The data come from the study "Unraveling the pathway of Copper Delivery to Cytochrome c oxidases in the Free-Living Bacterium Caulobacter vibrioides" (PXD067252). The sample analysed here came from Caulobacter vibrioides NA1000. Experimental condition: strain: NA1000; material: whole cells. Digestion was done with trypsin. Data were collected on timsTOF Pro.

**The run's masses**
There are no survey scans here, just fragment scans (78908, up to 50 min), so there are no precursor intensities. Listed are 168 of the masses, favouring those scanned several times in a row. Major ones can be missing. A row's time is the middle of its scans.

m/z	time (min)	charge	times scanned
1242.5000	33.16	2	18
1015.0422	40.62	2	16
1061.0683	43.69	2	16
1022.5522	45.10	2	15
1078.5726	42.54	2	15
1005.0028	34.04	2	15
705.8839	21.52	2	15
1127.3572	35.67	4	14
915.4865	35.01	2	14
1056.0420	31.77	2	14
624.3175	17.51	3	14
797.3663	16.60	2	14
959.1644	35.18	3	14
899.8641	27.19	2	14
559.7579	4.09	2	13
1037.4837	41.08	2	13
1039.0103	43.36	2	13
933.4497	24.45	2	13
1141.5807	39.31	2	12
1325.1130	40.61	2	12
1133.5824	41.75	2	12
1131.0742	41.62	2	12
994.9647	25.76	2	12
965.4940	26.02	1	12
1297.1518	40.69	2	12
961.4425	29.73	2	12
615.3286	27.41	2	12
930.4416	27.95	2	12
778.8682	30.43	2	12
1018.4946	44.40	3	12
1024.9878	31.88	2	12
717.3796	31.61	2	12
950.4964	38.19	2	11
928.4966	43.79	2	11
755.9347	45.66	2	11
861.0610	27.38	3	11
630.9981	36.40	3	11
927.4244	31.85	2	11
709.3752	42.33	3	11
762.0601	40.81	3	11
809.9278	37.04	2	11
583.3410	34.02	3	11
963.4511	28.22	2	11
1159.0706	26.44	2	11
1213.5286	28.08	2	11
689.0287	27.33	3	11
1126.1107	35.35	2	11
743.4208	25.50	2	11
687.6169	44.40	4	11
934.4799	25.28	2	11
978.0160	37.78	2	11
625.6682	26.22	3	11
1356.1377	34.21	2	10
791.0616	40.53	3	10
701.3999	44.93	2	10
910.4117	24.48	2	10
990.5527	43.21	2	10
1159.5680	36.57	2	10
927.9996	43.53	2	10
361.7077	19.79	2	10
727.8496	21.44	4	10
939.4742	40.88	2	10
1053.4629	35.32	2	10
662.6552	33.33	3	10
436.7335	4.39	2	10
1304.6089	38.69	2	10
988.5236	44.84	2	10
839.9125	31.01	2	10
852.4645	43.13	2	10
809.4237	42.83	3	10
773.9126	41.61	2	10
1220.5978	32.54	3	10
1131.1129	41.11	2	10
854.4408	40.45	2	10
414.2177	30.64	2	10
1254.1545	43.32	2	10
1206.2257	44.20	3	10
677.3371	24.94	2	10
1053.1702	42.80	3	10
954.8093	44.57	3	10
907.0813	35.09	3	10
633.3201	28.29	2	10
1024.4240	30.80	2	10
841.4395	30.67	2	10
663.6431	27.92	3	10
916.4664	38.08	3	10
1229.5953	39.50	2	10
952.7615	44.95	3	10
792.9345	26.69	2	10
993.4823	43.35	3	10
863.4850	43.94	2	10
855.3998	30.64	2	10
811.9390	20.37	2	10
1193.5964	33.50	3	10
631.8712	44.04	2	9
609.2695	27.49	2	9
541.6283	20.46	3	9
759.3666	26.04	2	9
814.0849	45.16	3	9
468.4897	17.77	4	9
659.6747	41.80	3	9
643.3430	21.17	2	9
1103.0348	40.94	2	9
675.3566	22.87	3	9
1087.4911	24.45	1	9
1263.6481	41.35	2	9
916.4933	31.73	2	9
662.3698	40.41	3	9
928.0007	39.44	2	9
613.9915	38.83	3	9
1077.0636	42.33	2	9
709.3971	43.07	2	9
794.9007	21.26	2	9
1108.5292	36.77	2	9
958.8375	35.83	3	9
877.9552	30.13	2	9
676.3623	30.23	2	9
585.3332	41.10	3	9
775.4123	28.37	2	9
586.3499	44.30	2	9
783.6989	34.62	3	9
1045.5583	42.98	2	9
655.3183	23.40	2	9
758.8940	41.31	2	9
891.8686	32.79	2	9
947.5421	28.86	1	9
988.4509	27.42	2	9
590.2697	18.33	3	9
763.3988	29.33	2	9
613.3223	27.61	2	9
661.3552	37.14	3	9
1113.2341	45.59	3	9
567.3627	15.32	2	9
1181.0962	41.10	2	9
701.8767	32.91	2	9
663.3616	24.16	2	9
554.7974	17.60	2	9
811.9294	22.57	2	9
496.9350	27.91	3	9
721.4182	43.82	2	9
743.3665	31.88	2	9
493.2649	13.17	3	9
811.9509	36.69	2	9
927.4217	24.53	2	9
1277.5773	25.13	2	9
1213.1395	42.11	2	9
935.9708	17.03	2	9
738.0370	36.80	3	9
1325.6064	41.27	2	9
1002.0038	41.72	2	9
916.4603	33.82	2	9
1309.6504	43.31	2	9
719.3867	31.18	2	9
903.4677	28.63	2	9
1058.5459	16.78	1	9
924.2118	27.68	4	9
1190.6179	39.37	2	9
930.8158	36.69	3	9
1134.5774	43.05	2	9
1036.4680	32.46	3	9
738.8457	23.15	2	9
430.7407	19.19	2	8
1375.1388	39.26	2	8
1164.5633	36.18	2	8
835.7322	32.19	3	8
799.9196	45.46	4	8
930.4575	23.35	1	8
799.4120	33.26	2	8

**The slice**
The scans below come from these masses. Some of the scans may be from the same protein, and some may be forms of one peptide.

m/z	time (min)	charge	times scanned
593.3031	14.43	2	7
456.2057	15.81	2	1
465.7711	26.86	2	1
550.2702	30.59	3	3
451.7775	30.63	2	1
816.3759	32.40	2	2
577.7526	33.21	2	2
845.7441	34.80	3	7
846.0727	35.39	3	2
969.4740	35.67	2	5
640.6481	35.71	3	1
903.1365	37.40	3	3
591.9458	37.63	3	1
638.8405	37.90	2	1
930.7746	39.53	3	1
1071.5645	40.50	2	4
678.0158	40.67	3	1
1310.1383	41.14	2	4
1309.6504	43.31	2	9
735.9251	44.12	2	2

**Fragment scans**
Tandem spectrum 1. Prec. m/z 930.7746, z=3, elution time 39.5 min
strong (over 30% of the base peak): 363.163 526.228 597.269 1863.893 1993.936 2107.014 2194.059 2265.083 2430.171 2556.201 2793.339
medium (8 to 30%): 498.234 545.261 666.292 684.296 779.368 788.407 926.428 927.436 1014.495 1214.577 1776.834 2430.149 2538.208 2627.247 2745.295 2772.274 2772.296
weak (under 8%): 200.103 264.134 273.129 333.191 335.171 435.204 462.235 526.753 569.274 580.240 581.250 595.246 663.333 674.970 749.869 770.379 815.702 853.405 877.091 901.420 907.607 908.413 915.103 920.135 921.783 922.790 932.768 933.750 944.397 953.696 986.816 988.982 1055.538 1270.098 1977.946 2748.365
Labelled peaks: 200.103 internal-AQ | 333.191 y2 | 335.171 a3 | 363.163 b3 | 462.235 y3 | 498.234 a4 | 526.228 b4 | 569.274 a5 | 580.240 b5-NH3 | 597.269 b5 | 666.292 b6-H2O | 684.296 b6 | 770.379 y6-H2O | 779.368 b7-H2O | 788.407 y6 | 908.413 b8-H2O | 926.428 b8 | 927.436 b8 isotope | 1014.495 y8 | 1214.577 y20 2+ | 1270.098 y21-NH3 2+ | 1776.834 b15 | 1993.936 y16 | 2107.014 y17 | 2194.059 y18 | 2265.083 y19 | 2538.208 y21-H2O | 2556.201 y21 | 2627.247 y22
Peptide candidates:
- YAQYASIEPWLHTDTPEPQTEWK | firm
From: Succinate dehydrogenase iron-sulfur subunit (CCNA_03641, A0A0H3CC40)

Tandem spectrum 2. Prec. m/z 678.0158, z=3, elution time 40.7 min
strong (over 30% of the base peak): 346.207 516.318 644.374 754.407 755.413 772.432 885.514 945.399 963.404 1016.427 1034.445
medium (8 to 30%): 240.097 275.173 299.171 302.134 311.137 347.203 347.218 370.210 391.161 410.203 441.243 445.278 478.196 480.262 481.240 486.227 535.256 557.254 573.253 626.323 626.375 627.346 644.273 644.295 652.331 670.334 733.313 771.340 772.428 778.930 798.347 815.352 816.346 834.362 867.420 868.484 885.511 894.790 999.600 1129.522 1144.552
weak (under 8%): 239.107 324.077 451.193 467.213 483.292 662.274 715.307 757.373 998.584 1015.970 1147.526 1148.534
Labelled peaks: 275.173 y3 | 299.171 internal-QAV | 302.134 internal-ATE | 346.207 y4 | 370.210 internal-LQQ | 391.161 b3 | 441.243 internal-LQQA | 445.278 y5 | 478.196 b4 | 483.292 internal-LLQQ | 516.318 y6 | 557.254 internal-PSATEA | 627.346 y7-NH3 | 644.273 b6-H2O | 644.374 y7 | 662.274 b6 | 715.307 b7-H2O | 733.313 b7 | 755.413 y8-NH3 | 772.432 y8 | 816.346 b8-H2O | 834.362 b8 | 868.484 y9-NH3 | 885.514 y9 | 945.399 b9-H2O | 963.404 b9 | 998.584 y10 | 1016.427 b10-H2O | 1034.445 b10 | 1129.522 b11-H2O | 1147.526 b11 | 1148.534 b11 isotope
Peptide candidates:
- FDQSPSATEALLQQAVAAGK | firm
From: TonB-dependent outer membrane receptor (CCNA_01034, A0A0H3C8G9)

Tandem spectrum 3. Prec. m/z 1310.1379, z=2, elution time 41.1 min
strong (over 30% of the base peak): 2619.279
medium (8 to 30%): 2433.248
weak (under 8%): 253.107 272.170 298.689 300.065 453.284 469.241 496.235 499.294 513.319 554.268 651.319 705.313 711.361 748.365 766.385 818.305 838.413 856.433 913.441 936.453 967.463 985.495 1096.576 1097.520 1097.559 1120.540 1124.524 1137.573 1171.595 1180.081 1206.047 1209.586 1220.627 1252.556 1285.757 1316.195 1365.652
Labelled peaks: 272.170 y2 | 513.319 y4 | 838.413 b9-NH3 | 1096.576 b12 | 1252.556 y10 | 1365.652 y11 | 2433.248 y23 | 2619.279 precursor
Peptide candidates:
- DAPVGTNTVGAISAINDTYMN(+0.98)LQPR | tentative
- DAPVGTNTVGAISAIN(+0.98)DTYMNLQPR | speculative
The site of the modification is ambiguous.
From: TonB-dependent outer membrane receptor (CCNA_01034, A0A0H3C8G9), if the peptide is right

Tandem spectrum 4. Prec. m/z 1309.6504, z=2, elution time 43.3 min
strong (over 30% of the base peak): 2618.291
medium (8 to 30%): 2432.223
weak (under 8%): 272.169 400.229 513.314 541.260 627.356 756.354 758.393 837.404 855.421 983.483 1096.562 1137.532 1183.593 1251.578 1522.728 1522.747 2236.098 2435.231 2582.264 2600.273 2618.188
Labelled peaks: 272.169 y2 | 400.229 y3 | 513.314 y4 | 541.260 b6 | 627.356 y5 | 756.354 b8 | 758.393 y6 | 837.404 b9-H2O | 855.421 b9 | 983.483 b11 | 1096.562 b12 | 1137.532 y9 | 1183.593 b13 | 1251.578 y10 | 1522.728 y13 | 2236.098 y21 | 2432.223 y23 | 2618.291 precursor
Peptide candidates:
- DAPVGTNTVGAISAINDTYMNLQPR | firm
From: TonB-dependent outer membrane receptor (CCNA_01034, A0A0H3C8G9)

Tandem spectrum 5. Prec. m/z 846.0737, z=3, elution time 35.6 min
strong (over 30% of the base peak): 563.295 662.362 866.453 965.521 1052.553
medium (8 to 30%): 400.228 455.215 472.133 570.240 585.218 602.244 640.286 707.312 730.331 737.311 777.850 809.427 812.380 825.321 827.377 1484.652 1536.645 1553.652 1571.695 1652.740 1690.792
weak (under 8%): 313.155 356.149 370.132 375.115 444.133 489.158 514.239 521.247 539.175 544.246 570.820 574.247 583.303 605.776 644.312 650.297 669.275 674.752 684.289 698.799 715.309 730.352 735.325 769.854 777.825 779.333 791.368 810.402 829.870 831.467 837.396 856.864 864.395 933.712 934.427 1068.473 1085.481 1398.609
Labelled peaks: 375.115 b4 | 400.228 y3 | 455.215 internal-PEEV | 472.133 b5-NH3 | 489.158 b5 | 563.295 y4 | 570.240 internal-PEEVD | 574.247 a6 | 585.218 b6-NH3 | 602.244 b6 | 650.297 b12 2+ | 662.362 y5 | 684.289 internal-PEEVDN | 698.799 b13-NH3 2+ | 707.312 b13 2+ | 730.331 b7 | 777.825 b15-NH3 2+ | 809.427 y6 | 864.395 b17 2+ | 866.453 y7 | 965.521 y8 | 1052.553 y9 | 1085.481 b10 | 1484.652 b14 | 1553.652 b15-H2O | 1571.695 b15 | 1652.740 b16-H2O
Peptide candidates:
- SGN(+0.98)DNLKPEEVDNASVGFVYQPR | good
From: TonB-dependent outer membrane receptor (CCNA_01034, A0A0H3C8G9)

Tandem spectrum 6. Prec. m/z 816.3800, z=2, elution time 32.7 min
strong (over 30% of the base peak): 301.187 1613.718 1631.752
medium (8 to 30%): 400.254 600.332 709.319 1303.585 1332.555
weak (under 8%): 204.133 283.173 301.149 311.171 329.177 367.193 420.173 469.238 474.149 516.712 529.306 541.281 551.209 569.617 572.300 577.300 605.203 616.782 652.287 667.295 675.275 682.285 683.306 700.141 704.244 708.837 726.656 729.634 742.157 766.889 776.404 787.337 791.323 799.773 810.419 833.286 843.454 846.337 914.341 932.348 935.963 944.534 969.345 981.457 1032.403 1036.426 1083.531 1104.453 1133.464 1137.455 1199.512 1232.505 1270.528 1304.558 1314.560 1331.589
Labelled peaks: 204.133 y2 | 301.187 y3 | 311.171 b3-H2O | 329.177 b3 | 400.254 y4 | 516.712 b9 2+ | 529.306 y5 | 541.281 y10 2+ | 551.209 b5 | 600.332 y6 | 616.782 y11 2+ | 652.287 y12 2+ | 708.837 y13 2+ | 846.337 b8 | 1032.403 b9 | 1232.505 b11 | 1303.585 y12 | 1314.560 b12-NH3 | 1331.589 b12 | 1631.752 precursor
Peptide candidates:
- NTLAC(+47.98)THGWAEVPGK | good
From: Succinate dehydrogenase iron-sulfur subunit (CCNA_03641, A0A0H3CC40)

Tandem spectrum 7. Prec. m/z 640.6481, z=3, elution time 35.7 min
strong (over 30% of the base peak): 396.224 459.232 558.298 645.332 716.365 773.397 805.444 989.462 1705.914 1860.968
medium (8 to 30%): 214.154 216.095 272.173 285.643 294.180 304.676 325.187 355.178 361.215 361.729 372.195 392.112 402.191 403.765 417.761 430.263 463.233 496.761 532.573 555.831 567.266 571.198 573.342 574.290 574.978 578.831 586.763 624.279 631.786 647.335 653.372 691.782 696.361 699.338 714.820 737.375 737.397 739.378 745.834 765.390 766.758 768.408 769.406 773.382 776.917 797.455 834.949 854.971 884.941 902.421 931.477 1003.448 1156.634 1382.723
Labelled peaks: 325.187 internal-PNL | 355.178 y3-NH3 | 372.195 y3 | 396.224 b4 | 459.232 y4 | 558.298 y5 | 645.332 y6 | 699.338 y7-NH3 | 716.365 y7 | 768.408 b7 | 773.397 y8 | 902.421 y9 | 931.477 b8 | 989.462 y10
Peptide candidates:
- APNLPQFYSEGASVSNT(-18.01)R | fair
From: TonB-dependent outer membrane receptor (CCNA_01034, A0A0H3C8G9), if the peptide is right

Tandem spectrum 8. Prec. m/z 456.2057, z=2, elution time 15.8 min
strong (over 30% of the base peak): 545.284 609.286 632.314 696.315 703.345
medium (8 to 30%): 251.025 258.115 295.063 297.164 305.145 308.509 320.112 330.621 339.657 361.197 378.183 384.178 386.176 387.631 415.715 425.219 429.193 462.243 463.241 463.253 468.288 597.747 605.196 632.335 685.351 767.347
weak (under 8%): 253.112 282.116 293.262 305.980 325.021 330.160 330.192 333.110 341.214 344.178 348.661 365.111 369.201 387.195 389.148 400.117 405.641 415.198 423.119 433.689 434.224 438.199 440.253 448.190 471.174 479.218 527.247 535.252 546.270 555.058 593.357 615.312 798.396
Labelled peaks: 305.145 y4 2+ | 339.657 y5-H2O 2+ | 344.178 y2-NH3 | 348.661 y5 2+ | 361.197 y2 | 384.178 y6 2+ | 462.243 y3 | 545.284 y4-CH4SO | 609.286 y4 | 632.314 y5-CH4SO | 696.315 y5 | 767.347 y6
Peptide candidates:
- GSASM(+15.99)TWR | firm
From: TonB-dependent outer membrane receptor (CCNA_01034, A0A0H3C8G9)

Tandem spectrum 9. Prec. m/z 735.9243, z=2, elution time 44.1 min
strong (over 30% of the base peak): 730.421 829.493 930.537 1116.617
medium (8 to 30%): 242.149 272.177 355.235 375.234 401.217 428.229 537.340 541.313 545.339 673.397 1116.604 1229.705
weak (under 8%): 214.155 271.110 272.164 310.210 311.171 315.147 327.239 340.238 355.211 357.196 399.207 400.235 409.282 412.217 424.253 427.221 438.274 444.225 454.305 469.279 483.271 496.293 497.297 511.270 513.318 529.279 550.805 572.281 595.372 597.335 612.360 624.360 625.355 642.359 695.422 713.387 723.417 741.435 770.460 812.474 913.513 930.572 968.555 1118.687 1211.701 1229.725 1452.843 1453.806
Labelled peaks: 214.155 a3 | 242.149 b3 | 327.239 a4 | 355.235 b4 | 357.196 y7-NH3 2+ | 375.234 y3 | 401.217 internal-LWT | 444.225 internal-WTVG | 513.318 a5 | 541.313 b5 | 545.339 y5 | 624.360 b6-H2O | 642.359 b6 | 673.397 y6 | 713.387 y7-NH3 | 723.417 b7-H2O | 730.421 y7 | 741.435 b7 | 812.474 y8-NH3 | 829.493 y8 | 913.513 y9-NH3 | 930.537 y9 | 1116.617 y10 | 1211.701 y11-H2O | 1229.705 y11
Peptide candidates:
- GAILWTVGQGLSLR | firm
From: TonB-dependent outer membrane receptor (CCNA_01034, A0A0H3C8G9)

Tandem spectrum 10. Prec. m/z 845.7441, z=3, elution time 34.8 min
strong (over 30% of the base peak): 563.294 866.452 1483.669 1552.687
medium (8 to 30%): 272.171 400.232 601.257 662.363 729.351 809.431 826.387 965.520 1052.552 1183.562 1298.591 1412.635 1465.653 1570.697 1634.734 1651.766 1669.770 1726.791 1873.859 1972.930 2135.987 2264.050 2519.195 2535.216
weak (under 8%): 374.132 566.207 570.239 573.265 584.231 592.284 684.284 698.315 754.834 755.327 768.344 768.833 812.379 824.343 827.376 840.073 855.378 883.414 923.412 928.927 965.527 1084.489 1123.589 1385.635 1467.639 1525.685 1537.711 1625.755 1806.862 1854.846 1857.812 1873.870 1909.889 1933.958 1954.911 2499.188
Compared with scan 5, the neutral mass is about 0.99 Da lighter. The peaks in common include scan 5's y3, y4, y5, y6, y7, y8 and y9. Shifted by that mass: scan 5's b4 to 374.132, b6 to 601.257, b7 to 729.351, b10 to 1084.489, b14 to 1483.669.
Labelled peaks: 272.171 y2 | 374.132 b4 | 400.232 y3 | 563.294 y4 | 570.239 internal-PEEVD | 573.265 a6 | 584.231 b6-NH3 | 592.284 b11 2+ | 601.257 b6 | 662.363 y5 | 684.284 internal-PEEVDN | 729.351 b7 | 809.431 y6 | 826.387 b16-H2O 2+ | 840.073 precursor-NH3 3+ | 855.378 b17-NH3 2+ | 866.452 y7 | 928.927 b18-NH3 2+ | 965.520 y8 | 1052.552 y9 | 1084.489 b10 | 1123.589 y10 | 1183.562 b11 | 1298.591 b12 | 1412.635 b13 | 1465.653 b14-H2O | 1483.669 b14 | 1552.687 b15-H2O | 1570.697 b15 | 1651.766 b16-H2O | 1669.770 b16 | 1726.791 b17 | 1806.862 y16 | 1873.859 b18 | 1954.911 b19-H2O | 1972.930 b19 | 2135.987 b20 | 2264.050 b21 | 2535.216 precursor
Peptide candidates:
- SGNDNLKPEEVDNASVGFVYQPR | firm
From: TonB-dependent outer membrane receptor (CCNA_01034, A0A0H3C8G9)

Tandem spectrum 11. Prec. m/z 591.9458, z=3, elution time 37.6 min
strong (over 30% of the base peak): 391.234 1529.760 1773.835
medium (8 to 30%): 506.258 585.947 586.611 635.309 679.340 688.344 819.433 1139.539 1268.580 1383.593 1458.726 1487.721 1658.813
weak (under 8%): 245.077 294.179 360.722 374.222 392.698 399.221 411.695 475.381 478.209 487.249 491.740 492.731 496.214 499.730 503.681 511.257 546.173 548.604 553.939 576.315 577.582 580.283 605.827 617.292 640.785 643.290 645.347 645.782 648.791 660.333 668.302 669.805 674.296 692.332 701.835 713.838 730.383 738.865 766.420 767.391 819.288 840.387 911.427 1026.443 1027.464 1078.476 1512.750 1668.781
Labelled peaks: no assignments
Peptide candidates: unidentified

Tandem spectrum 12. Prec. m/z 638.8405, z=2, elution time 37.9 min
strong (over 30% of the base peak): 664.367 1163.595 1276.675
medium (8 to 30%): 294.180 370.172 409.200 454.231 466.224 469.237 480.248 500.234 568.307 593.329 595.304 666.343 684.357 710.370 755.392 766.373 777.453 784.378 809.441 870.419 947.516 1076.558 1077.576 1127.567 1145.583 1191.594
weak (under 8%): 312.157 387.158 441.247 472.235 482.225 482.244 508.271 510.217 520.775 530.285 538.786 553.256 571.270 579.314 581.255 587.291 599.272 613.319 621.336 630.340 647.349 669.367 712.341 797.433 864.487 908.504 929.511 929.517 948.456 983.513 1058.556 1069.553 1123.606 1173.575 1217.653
Labelled peaks: 294.180 y2 | 312.157 b3-H2O | 409.200 y3 | 480.248 y4 | 482.225 b5-H2O | 500.234 b5 | 538.786 y10 2+ | 593.329 y5 | 595.304 b6-H2O | 613.319 b6 | 630.340 precursor-NH3 2+ | 647.349 y6-NH3 | 664.367 y6 | 666.343 b7-H2O | 684.357 b7 | 777.453 y7 | 797.433 b8 | 864.487 y8 | 929.511 y9-H2O | 947.516 y9 | 983.513 b10 | 1058.556 y10-H2O | 1076.558 y10 | 1145.583 y11-H2O | 1163.595 y11 | 1276.675 precursor
Peptide candidates:
- ISET(-18.01)SLALADFK | good
From: TonB-dependent outer membrane receptor (CCNA_01034, A0A0H3C8G9)

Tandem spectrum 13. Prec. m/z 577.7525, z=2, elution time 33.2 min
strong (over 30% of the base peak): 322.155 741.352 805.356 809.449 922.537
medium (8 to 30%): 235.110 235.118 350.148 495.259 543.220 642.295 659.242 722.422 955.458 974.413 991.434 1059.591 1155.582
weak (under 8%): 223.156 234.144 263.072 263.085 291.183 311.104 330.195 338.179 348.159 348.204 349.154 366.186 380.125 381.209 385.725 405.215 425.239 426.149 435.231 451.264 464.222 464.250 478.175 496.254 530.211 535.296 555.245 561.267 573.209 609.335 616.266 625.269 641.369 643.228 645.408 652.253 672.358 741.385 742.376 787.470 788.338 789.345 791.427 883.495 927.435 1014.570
Labelled peaks: 234.144 y2 | 322.155 a2 | 350.148 b2 | 381.209 y3 | 495.259 y4 | 625.269 y5-NH3 | 642.295 y5 | 741.352 y6-CH4SO | 788.338 y6-NH3 | 805.356 y6 | 927.435 y7-CH4SO | 974.413 y7-NH3 | 991.434 y7
Peptide candidates:
- YWYM(+15.99)NFSK | firm
From: TonB-dependent outer membrane receptor (CCNA_01034, A0A0H3C8G9)

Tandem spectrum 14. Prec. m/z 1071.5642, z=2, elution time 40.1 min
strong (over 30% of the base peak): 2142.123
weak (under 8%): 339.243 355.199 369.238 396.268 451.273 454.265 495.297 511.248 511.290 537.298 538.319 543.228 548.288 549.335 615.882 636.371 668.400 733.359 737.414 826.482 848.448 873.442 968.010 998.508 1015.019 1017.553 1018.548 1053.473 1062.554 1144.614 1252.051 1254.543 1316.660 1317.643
Labelled peaks: 548.288 y4 | 549.335 b6-H2O | 668.400 b7 | 733.359 y7 | 737.414 b8-H2O | 826.482 b9 | 998.508 b11 | 1015.019 y21 2+ | 1062.554 precursor-H2O 2+ | 1144.614 y11 | 1316.660 y13 | 2142.123 precursor
Peptide candidates:
- LPGVTVTSAGN(+0.98)QIGLGGAPEFR | good
From: TonB-dependent outer membrane receptor (CCNA_01034, A0A0H3C8G9)

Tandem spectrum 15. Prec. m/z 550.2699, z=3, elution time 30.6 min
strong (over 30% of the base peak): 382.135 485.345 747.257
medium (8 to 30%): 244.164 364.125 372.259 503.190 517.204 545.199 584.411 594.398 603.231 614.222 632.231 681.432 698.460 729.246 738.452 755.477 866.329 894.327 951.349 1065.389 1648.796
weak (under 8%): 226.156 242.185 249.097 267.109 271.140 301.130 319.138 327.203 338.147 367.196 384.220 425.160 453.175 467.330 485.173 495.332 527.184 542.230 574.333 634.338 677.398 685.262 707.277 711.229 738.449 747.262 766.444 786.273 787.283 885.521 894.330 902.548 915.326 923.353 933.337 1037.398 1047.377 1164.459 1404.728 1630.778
Labelled peaks: 226.156 y2-H2O | 242.185 internal-LK | 244.164 y2 | 249.097 internal-EH-H2O | 267.109 internal-EH | 271.140 internal-GNV | 301.130 internal-HY | 319.138 internal-FGN | 327.203 internal-NVL | 364.125 b3-H2O | 372.259 y3 | 382.135 b3 | 485.345 y4 | 503.190 internal-HYSD | 517.204 a4 | 527.184 b4-H2O | 545.199 b4 | 584.411 y5 | 614.222 b5-H2O | 632.231 b5 | 634.338 y11 2+ | 681.432 y6-NH3 | 698.460 y6 | 729.246 b6-H2O | 738.452 y7-NH3 | 747.257 b6 | 755.477 y7 | 866.329 a7 | 885.521 y8-NH3 | 894.327 b7 | 902.548 y8 | 923.353 a8 | 933.337 b8-H2O | 951.349 b8 | 1037.398 a9 | 1047.377 b9-H2O | 1065.389 b9 | 1164.459 b10 | 1404.728 y12 | 1648.796 precursor
Peptide candidates:
- DEHYSDFGNVLKPK | firm
From: TonB-dependent outer membrane receptor (CCNA_01034, A0A0H3C8G9)

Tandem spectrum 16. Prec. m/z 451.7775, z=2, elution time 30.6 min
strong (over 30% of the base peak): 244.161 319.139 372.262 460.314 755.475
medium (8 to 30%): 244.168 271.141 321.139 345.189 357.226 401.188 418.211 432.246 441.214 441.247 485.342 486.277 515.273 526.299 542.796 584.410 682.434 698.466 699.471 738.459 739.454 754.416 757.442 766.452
Relative to scan 15, the neutral mass is about 746.25 Da lighter. Shared peaks include that scan's y2, y3, y4, y5, y6 and y7. Moved by the same mass: scan 15's b9 to 319.139 (b3 here), b10 to 418.211 (b4 here).
Labelled peaks: 244.168 y2 | 271.141 internal-GNV | 319.139 b3 | 372.262 y3 | 401.188 b4-NH3 | 418.211 b4 | 485.342 y4 | 584.410 y5 | 698.466 y6 | 738.459 y7-NH3 | 755.475 y7
Peptide candidates:
- FGNVLKPK | firm
From: TonB-dependent outer membrane receptor (CCNA_01034, A0A0H3C8G9)

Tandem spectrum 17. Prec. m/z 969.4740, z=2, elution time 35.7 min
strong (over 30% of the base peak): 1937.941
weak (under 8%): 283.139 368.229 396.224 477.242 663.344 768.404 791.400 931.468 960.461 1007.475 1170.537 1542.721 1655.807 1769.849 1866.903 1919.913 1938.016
Labelled peaks: 283.139 b3 | 368.229 a4 | 396.224 b4 | 477.242 y4 | 663.344 y6 | 768.404 b7 | 791.400 y8 | 931.468 b8 | 960.461 precursor-H2O 2+ | 1007.475 y10 | 1170.537 y11 | 1542.721 y14 | 1655.807 y15 | 1769.849 y16 | 1866.903 y17 | 1937.941 precursor
Peptide candidates:
- APNLPQFYSEGASVSNTR | firm
From: TonB-dependent outer membrane receptor (CCNA_01034, A0A0H3C8G9)

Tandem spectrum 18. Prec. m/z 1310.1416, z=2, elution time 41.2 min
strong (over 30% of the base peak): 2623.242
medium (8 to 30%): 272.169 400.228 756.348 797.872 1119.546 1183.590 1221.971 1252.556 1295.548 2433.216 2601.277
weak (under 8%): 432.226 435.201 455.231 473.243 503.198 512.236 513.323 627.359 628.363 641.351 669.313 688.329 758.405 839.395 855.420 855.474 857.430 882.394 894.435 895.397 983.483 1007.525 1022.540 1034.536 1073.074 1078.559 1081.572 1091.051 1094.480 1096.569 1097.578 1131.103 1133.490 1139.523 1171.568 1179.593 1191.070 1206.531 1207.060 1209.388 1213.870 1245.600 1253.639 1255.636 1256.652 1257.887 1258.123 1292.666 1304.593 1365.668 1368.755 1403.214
Compared with scan 4, this peptide measures about 0.98 Da heavier. Recurring here: scan 4's b11, b12, b13, y2, y3, y4, y5 and y6. Shifted by that mass: that scan's y10 to 1252.556, y23 to 2433.216.
Labelled peaks: 272.169 y2 | 400.228 y3 | 513.323 y4 | 627.359 y5 | 756.348 b8 | 758.405 y6 | 855.420 b9 | 894.435 b10-H2O | 983.483 b11 | 1078.559 b12-H2O | 1096.569 b12 | 1097.578 b12 isotope | 1119.546 y9-H2O | 1183.590 b13 | 1252.556 y10 | 1365.668 y11 | 2433.216 y23
Peptide candidates:
- DAPVGTNTVGAISAIN(+0.98)DTYMNLQPR | good
From: TonB-dependent outer membrane receptor (CCNA_01034, A0A0H3C8G9)

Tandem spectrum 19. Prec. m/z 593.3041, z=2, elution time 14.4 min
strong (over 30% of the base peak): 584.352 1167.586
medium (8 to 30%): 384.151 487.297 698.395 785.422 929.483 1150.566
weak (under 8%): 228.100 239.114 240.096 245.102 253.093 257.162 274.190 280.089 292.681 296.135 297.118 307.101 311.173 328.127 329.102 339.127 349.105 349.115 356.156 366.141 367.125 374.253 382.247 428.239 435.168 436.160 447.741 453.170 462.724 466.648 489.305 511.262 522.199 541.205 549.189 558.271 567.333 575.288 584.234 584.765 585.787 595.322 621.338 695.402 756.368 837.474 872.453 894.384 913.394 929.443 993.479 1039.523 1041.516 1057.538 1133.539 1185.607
Labelled peaks: 239.114 b2-H2O | 240.096 b2-NH3 | 257.162 y2-NH3 | 274.190 y2 | 292.681 y5 2+ | 296.135 b3-H2O | 297.118 b3-NH3 | 311.173 internal-PNV | 384.151 b4-NH3 | 487.297 y4 | 567.333 y5-NH3 | 584.234 b6-H2O | 584.352 y5 | 698.395 y6 | 785.422 y7 | 872.453 y8 | 929.483 y9 | 993.479 b10-H2O | 1039.523 y10-H2O | 1057.538 y10
Peptide candidates:
- QQGSSNPNVVR | firm
From: TonB-dependent outer membrane receptor (CCNA_01034, A0A0H3C8G9)

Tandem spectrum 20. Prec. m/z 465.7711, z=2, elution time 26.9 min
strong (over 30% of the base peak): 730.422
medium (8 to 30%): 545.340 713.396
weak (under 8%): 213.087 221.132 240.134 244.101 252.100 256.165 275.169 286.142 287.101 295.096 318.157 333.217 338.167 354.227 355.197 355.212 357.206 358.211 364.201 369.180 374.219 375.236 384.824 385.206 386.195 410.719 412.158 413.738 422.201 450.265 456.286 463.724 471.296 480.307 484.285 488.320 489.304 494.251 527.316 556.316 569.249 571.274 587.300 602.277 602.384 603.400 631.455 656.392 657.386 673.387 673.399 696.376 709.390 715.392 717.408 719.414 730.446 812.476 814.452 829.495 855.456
Relative to scan 9, this peptide measures about 540.31 Da lighter. The peaks in common include that scan's y3, y5, y6, y7 and y8.
Labelled peaks: 240.134 b3-H2O | 357.206 y7-NH3 2+ | 358.211 y3-NH3 | 369.180 b4-NH3 | 375.236 y3 | 471.296 y4-NH3 | 488.320 y4 | 545.340 y5 | 556.316 b6 | 673.399 y6 | 713.396 y7-NH3 | 730.422 y7 | 829.495 y8
Peptide candidates:
- TVGQGLSLR | firm
From: TonB-dependent outer membrane receptor (CCNA_01034, A0A0H3C8G9)

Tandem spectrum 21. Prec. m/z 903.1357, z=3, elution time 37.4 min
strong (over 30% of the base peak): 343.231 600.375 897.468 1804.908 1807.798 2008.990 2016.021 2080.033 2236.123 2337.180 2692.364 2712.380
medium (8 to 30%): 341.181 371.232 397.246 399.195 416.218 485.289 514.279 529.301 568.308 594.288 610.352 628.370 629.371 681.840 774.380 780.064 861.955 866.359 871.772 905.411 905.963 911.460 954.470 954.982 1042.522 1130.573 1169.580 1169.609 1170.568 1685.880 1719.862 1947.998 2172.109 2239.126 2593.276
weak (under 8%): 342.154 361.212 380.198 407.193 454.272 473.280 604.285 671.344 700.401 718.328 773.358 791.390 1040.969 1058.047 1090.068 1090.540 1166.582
Labelled peaks: 371.232 b4 | 454.272 b5-H2O | 529.301 b6 | 600.375 a7 | 610.352 b7-H2O | 628.370 b7 | 671.344 y7 | 897.468 precursor-NH3 3+ | 954.470 y18 2+ | 1090.068 y21 2+ | 1685.880 y16-CH4SO | 2008.990 y19 | 2080.033 y20 | 2236.123 y22 | 2337.180 y23
Peptide candidates:
- LSGLTGVATTGVAM(+15.99)NITNYRPVDAGGR | good
From: TonB-dependent outer membrane receptor (CCNA_01034, A0A0H3C8G9)

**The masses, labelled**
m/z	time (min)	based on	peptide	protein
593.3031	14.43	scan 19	QQGSSNPNVVR	TonB-dependent outer membrane receptor (A0A0H3C8G9)
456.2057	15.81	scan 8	GSASM(+15.99)TWR	TonB-dependent outer membrane receptor (A0A0H3C8G9)
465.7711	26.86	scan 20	TVGQGLSLR	TonB-dependent outer membrane receptor (A0A0H3C8G9)
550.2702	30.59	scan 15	DEHYSDFGNVLKPK	TonB-dependent outer membrane receptor (A0A0H3C8G9)
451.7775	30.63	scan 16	FGNVLKPK	TonB-dependent outer membrane receptor (A0A0H3C8G9)
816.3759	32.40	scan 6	NTLAC(+47.98)THGWAEVPGK	Succinate dehydrogenase iron-sulfur subunit (A0A0H3CC40)
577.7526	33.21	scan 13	YWYM(+15.99)NFSK	TonB-dependent outer membrane receptor (A0A0H3C8G9)
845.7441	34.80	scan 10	SGNDNLKPEEVDNASVGFVYQPR	TonB-dependent outer membrane receptor (A0A0H3C8G9)
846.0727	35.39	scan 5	SGN(+0.98)DNLKPEEVDNASVGFVYQPR	TonB-dependent outer membrane receptor (A0A0H3C8G9)
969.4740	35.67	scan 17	APNLPQFYSEGASVSNTR	TonB-dependent outer membrane receptor (A0A0H3C8G9)
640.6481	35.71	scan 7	APNLPQFYSEGASVSNT(-18.01)R (uncertain)	TonB-dependent outer membrane receptor (A0A0H3C8G9), if the peptide is right
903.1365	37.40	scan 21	LSGLTGVATTGVAM(+15.99)NITNYRPVDAGGR	TonB-dependent outer membrane receptor (A0A0H3C8G9)
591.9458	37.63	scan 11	not assigned	-
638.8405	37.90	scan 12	ISET(-18.01)SLALADFK	TonB-dependent outer membrane receptor (A0A0H3C8G9)
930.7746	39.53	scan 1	YAQYASIEPWLHTDTPEPQTEWK	Succinate dehydrogenase iron-sulfur subunit (A0A0H3CC40)
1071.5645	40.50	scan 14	LPGVTVTSAGN(+0.98)QIGLGGAPEFR	TonB-dependent outer membrane receptor (A0A0H3C8G9)
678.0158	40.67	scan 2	FDQSPSATEALLQQAVAAGK	TonB-dependent outer membrane receptor (A0A0H3C8G9)
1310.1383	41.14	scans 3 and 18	DAPVGTNTVGAISAIN(+0.98)DTYMNLQPR	TonB-dependent outer membrane receptor (A0A0H3C8G9)
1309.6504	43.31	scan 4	DAPVGTNTVGAISAINDTYMNLQPR	TonB-dependent outer membrane receptor (A0A0H3C8G9)
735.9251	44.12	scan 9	GAILWTVGQGLSLR	TonB-dependent outer membrane receptor (A0A0H3C8G9)

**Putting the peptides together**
- Scans 1 and 6: 2 peptides of Succinate dehydrogenase iron-sulfur subunit (CCNA_03641, A0A0H3CC40). These scans cover residues 96-110 and 134-156 of its 260 residues.
- Scans 2, 4, 5, 8, 9, 10, 12, 13, 14, 15, 16, 17, 18, 19, 20 and 21: 14 peptides of TonB-dependent outer membrane receptor (CCNA_01034, A0A0H3C8G9). These scans cover residues 507-533, 627-638, 739-766, 775-792, 818-840, 881-916, 949-998 and 1085-1092 of its 1094 residues. Scans 3 and 7 may belong here too.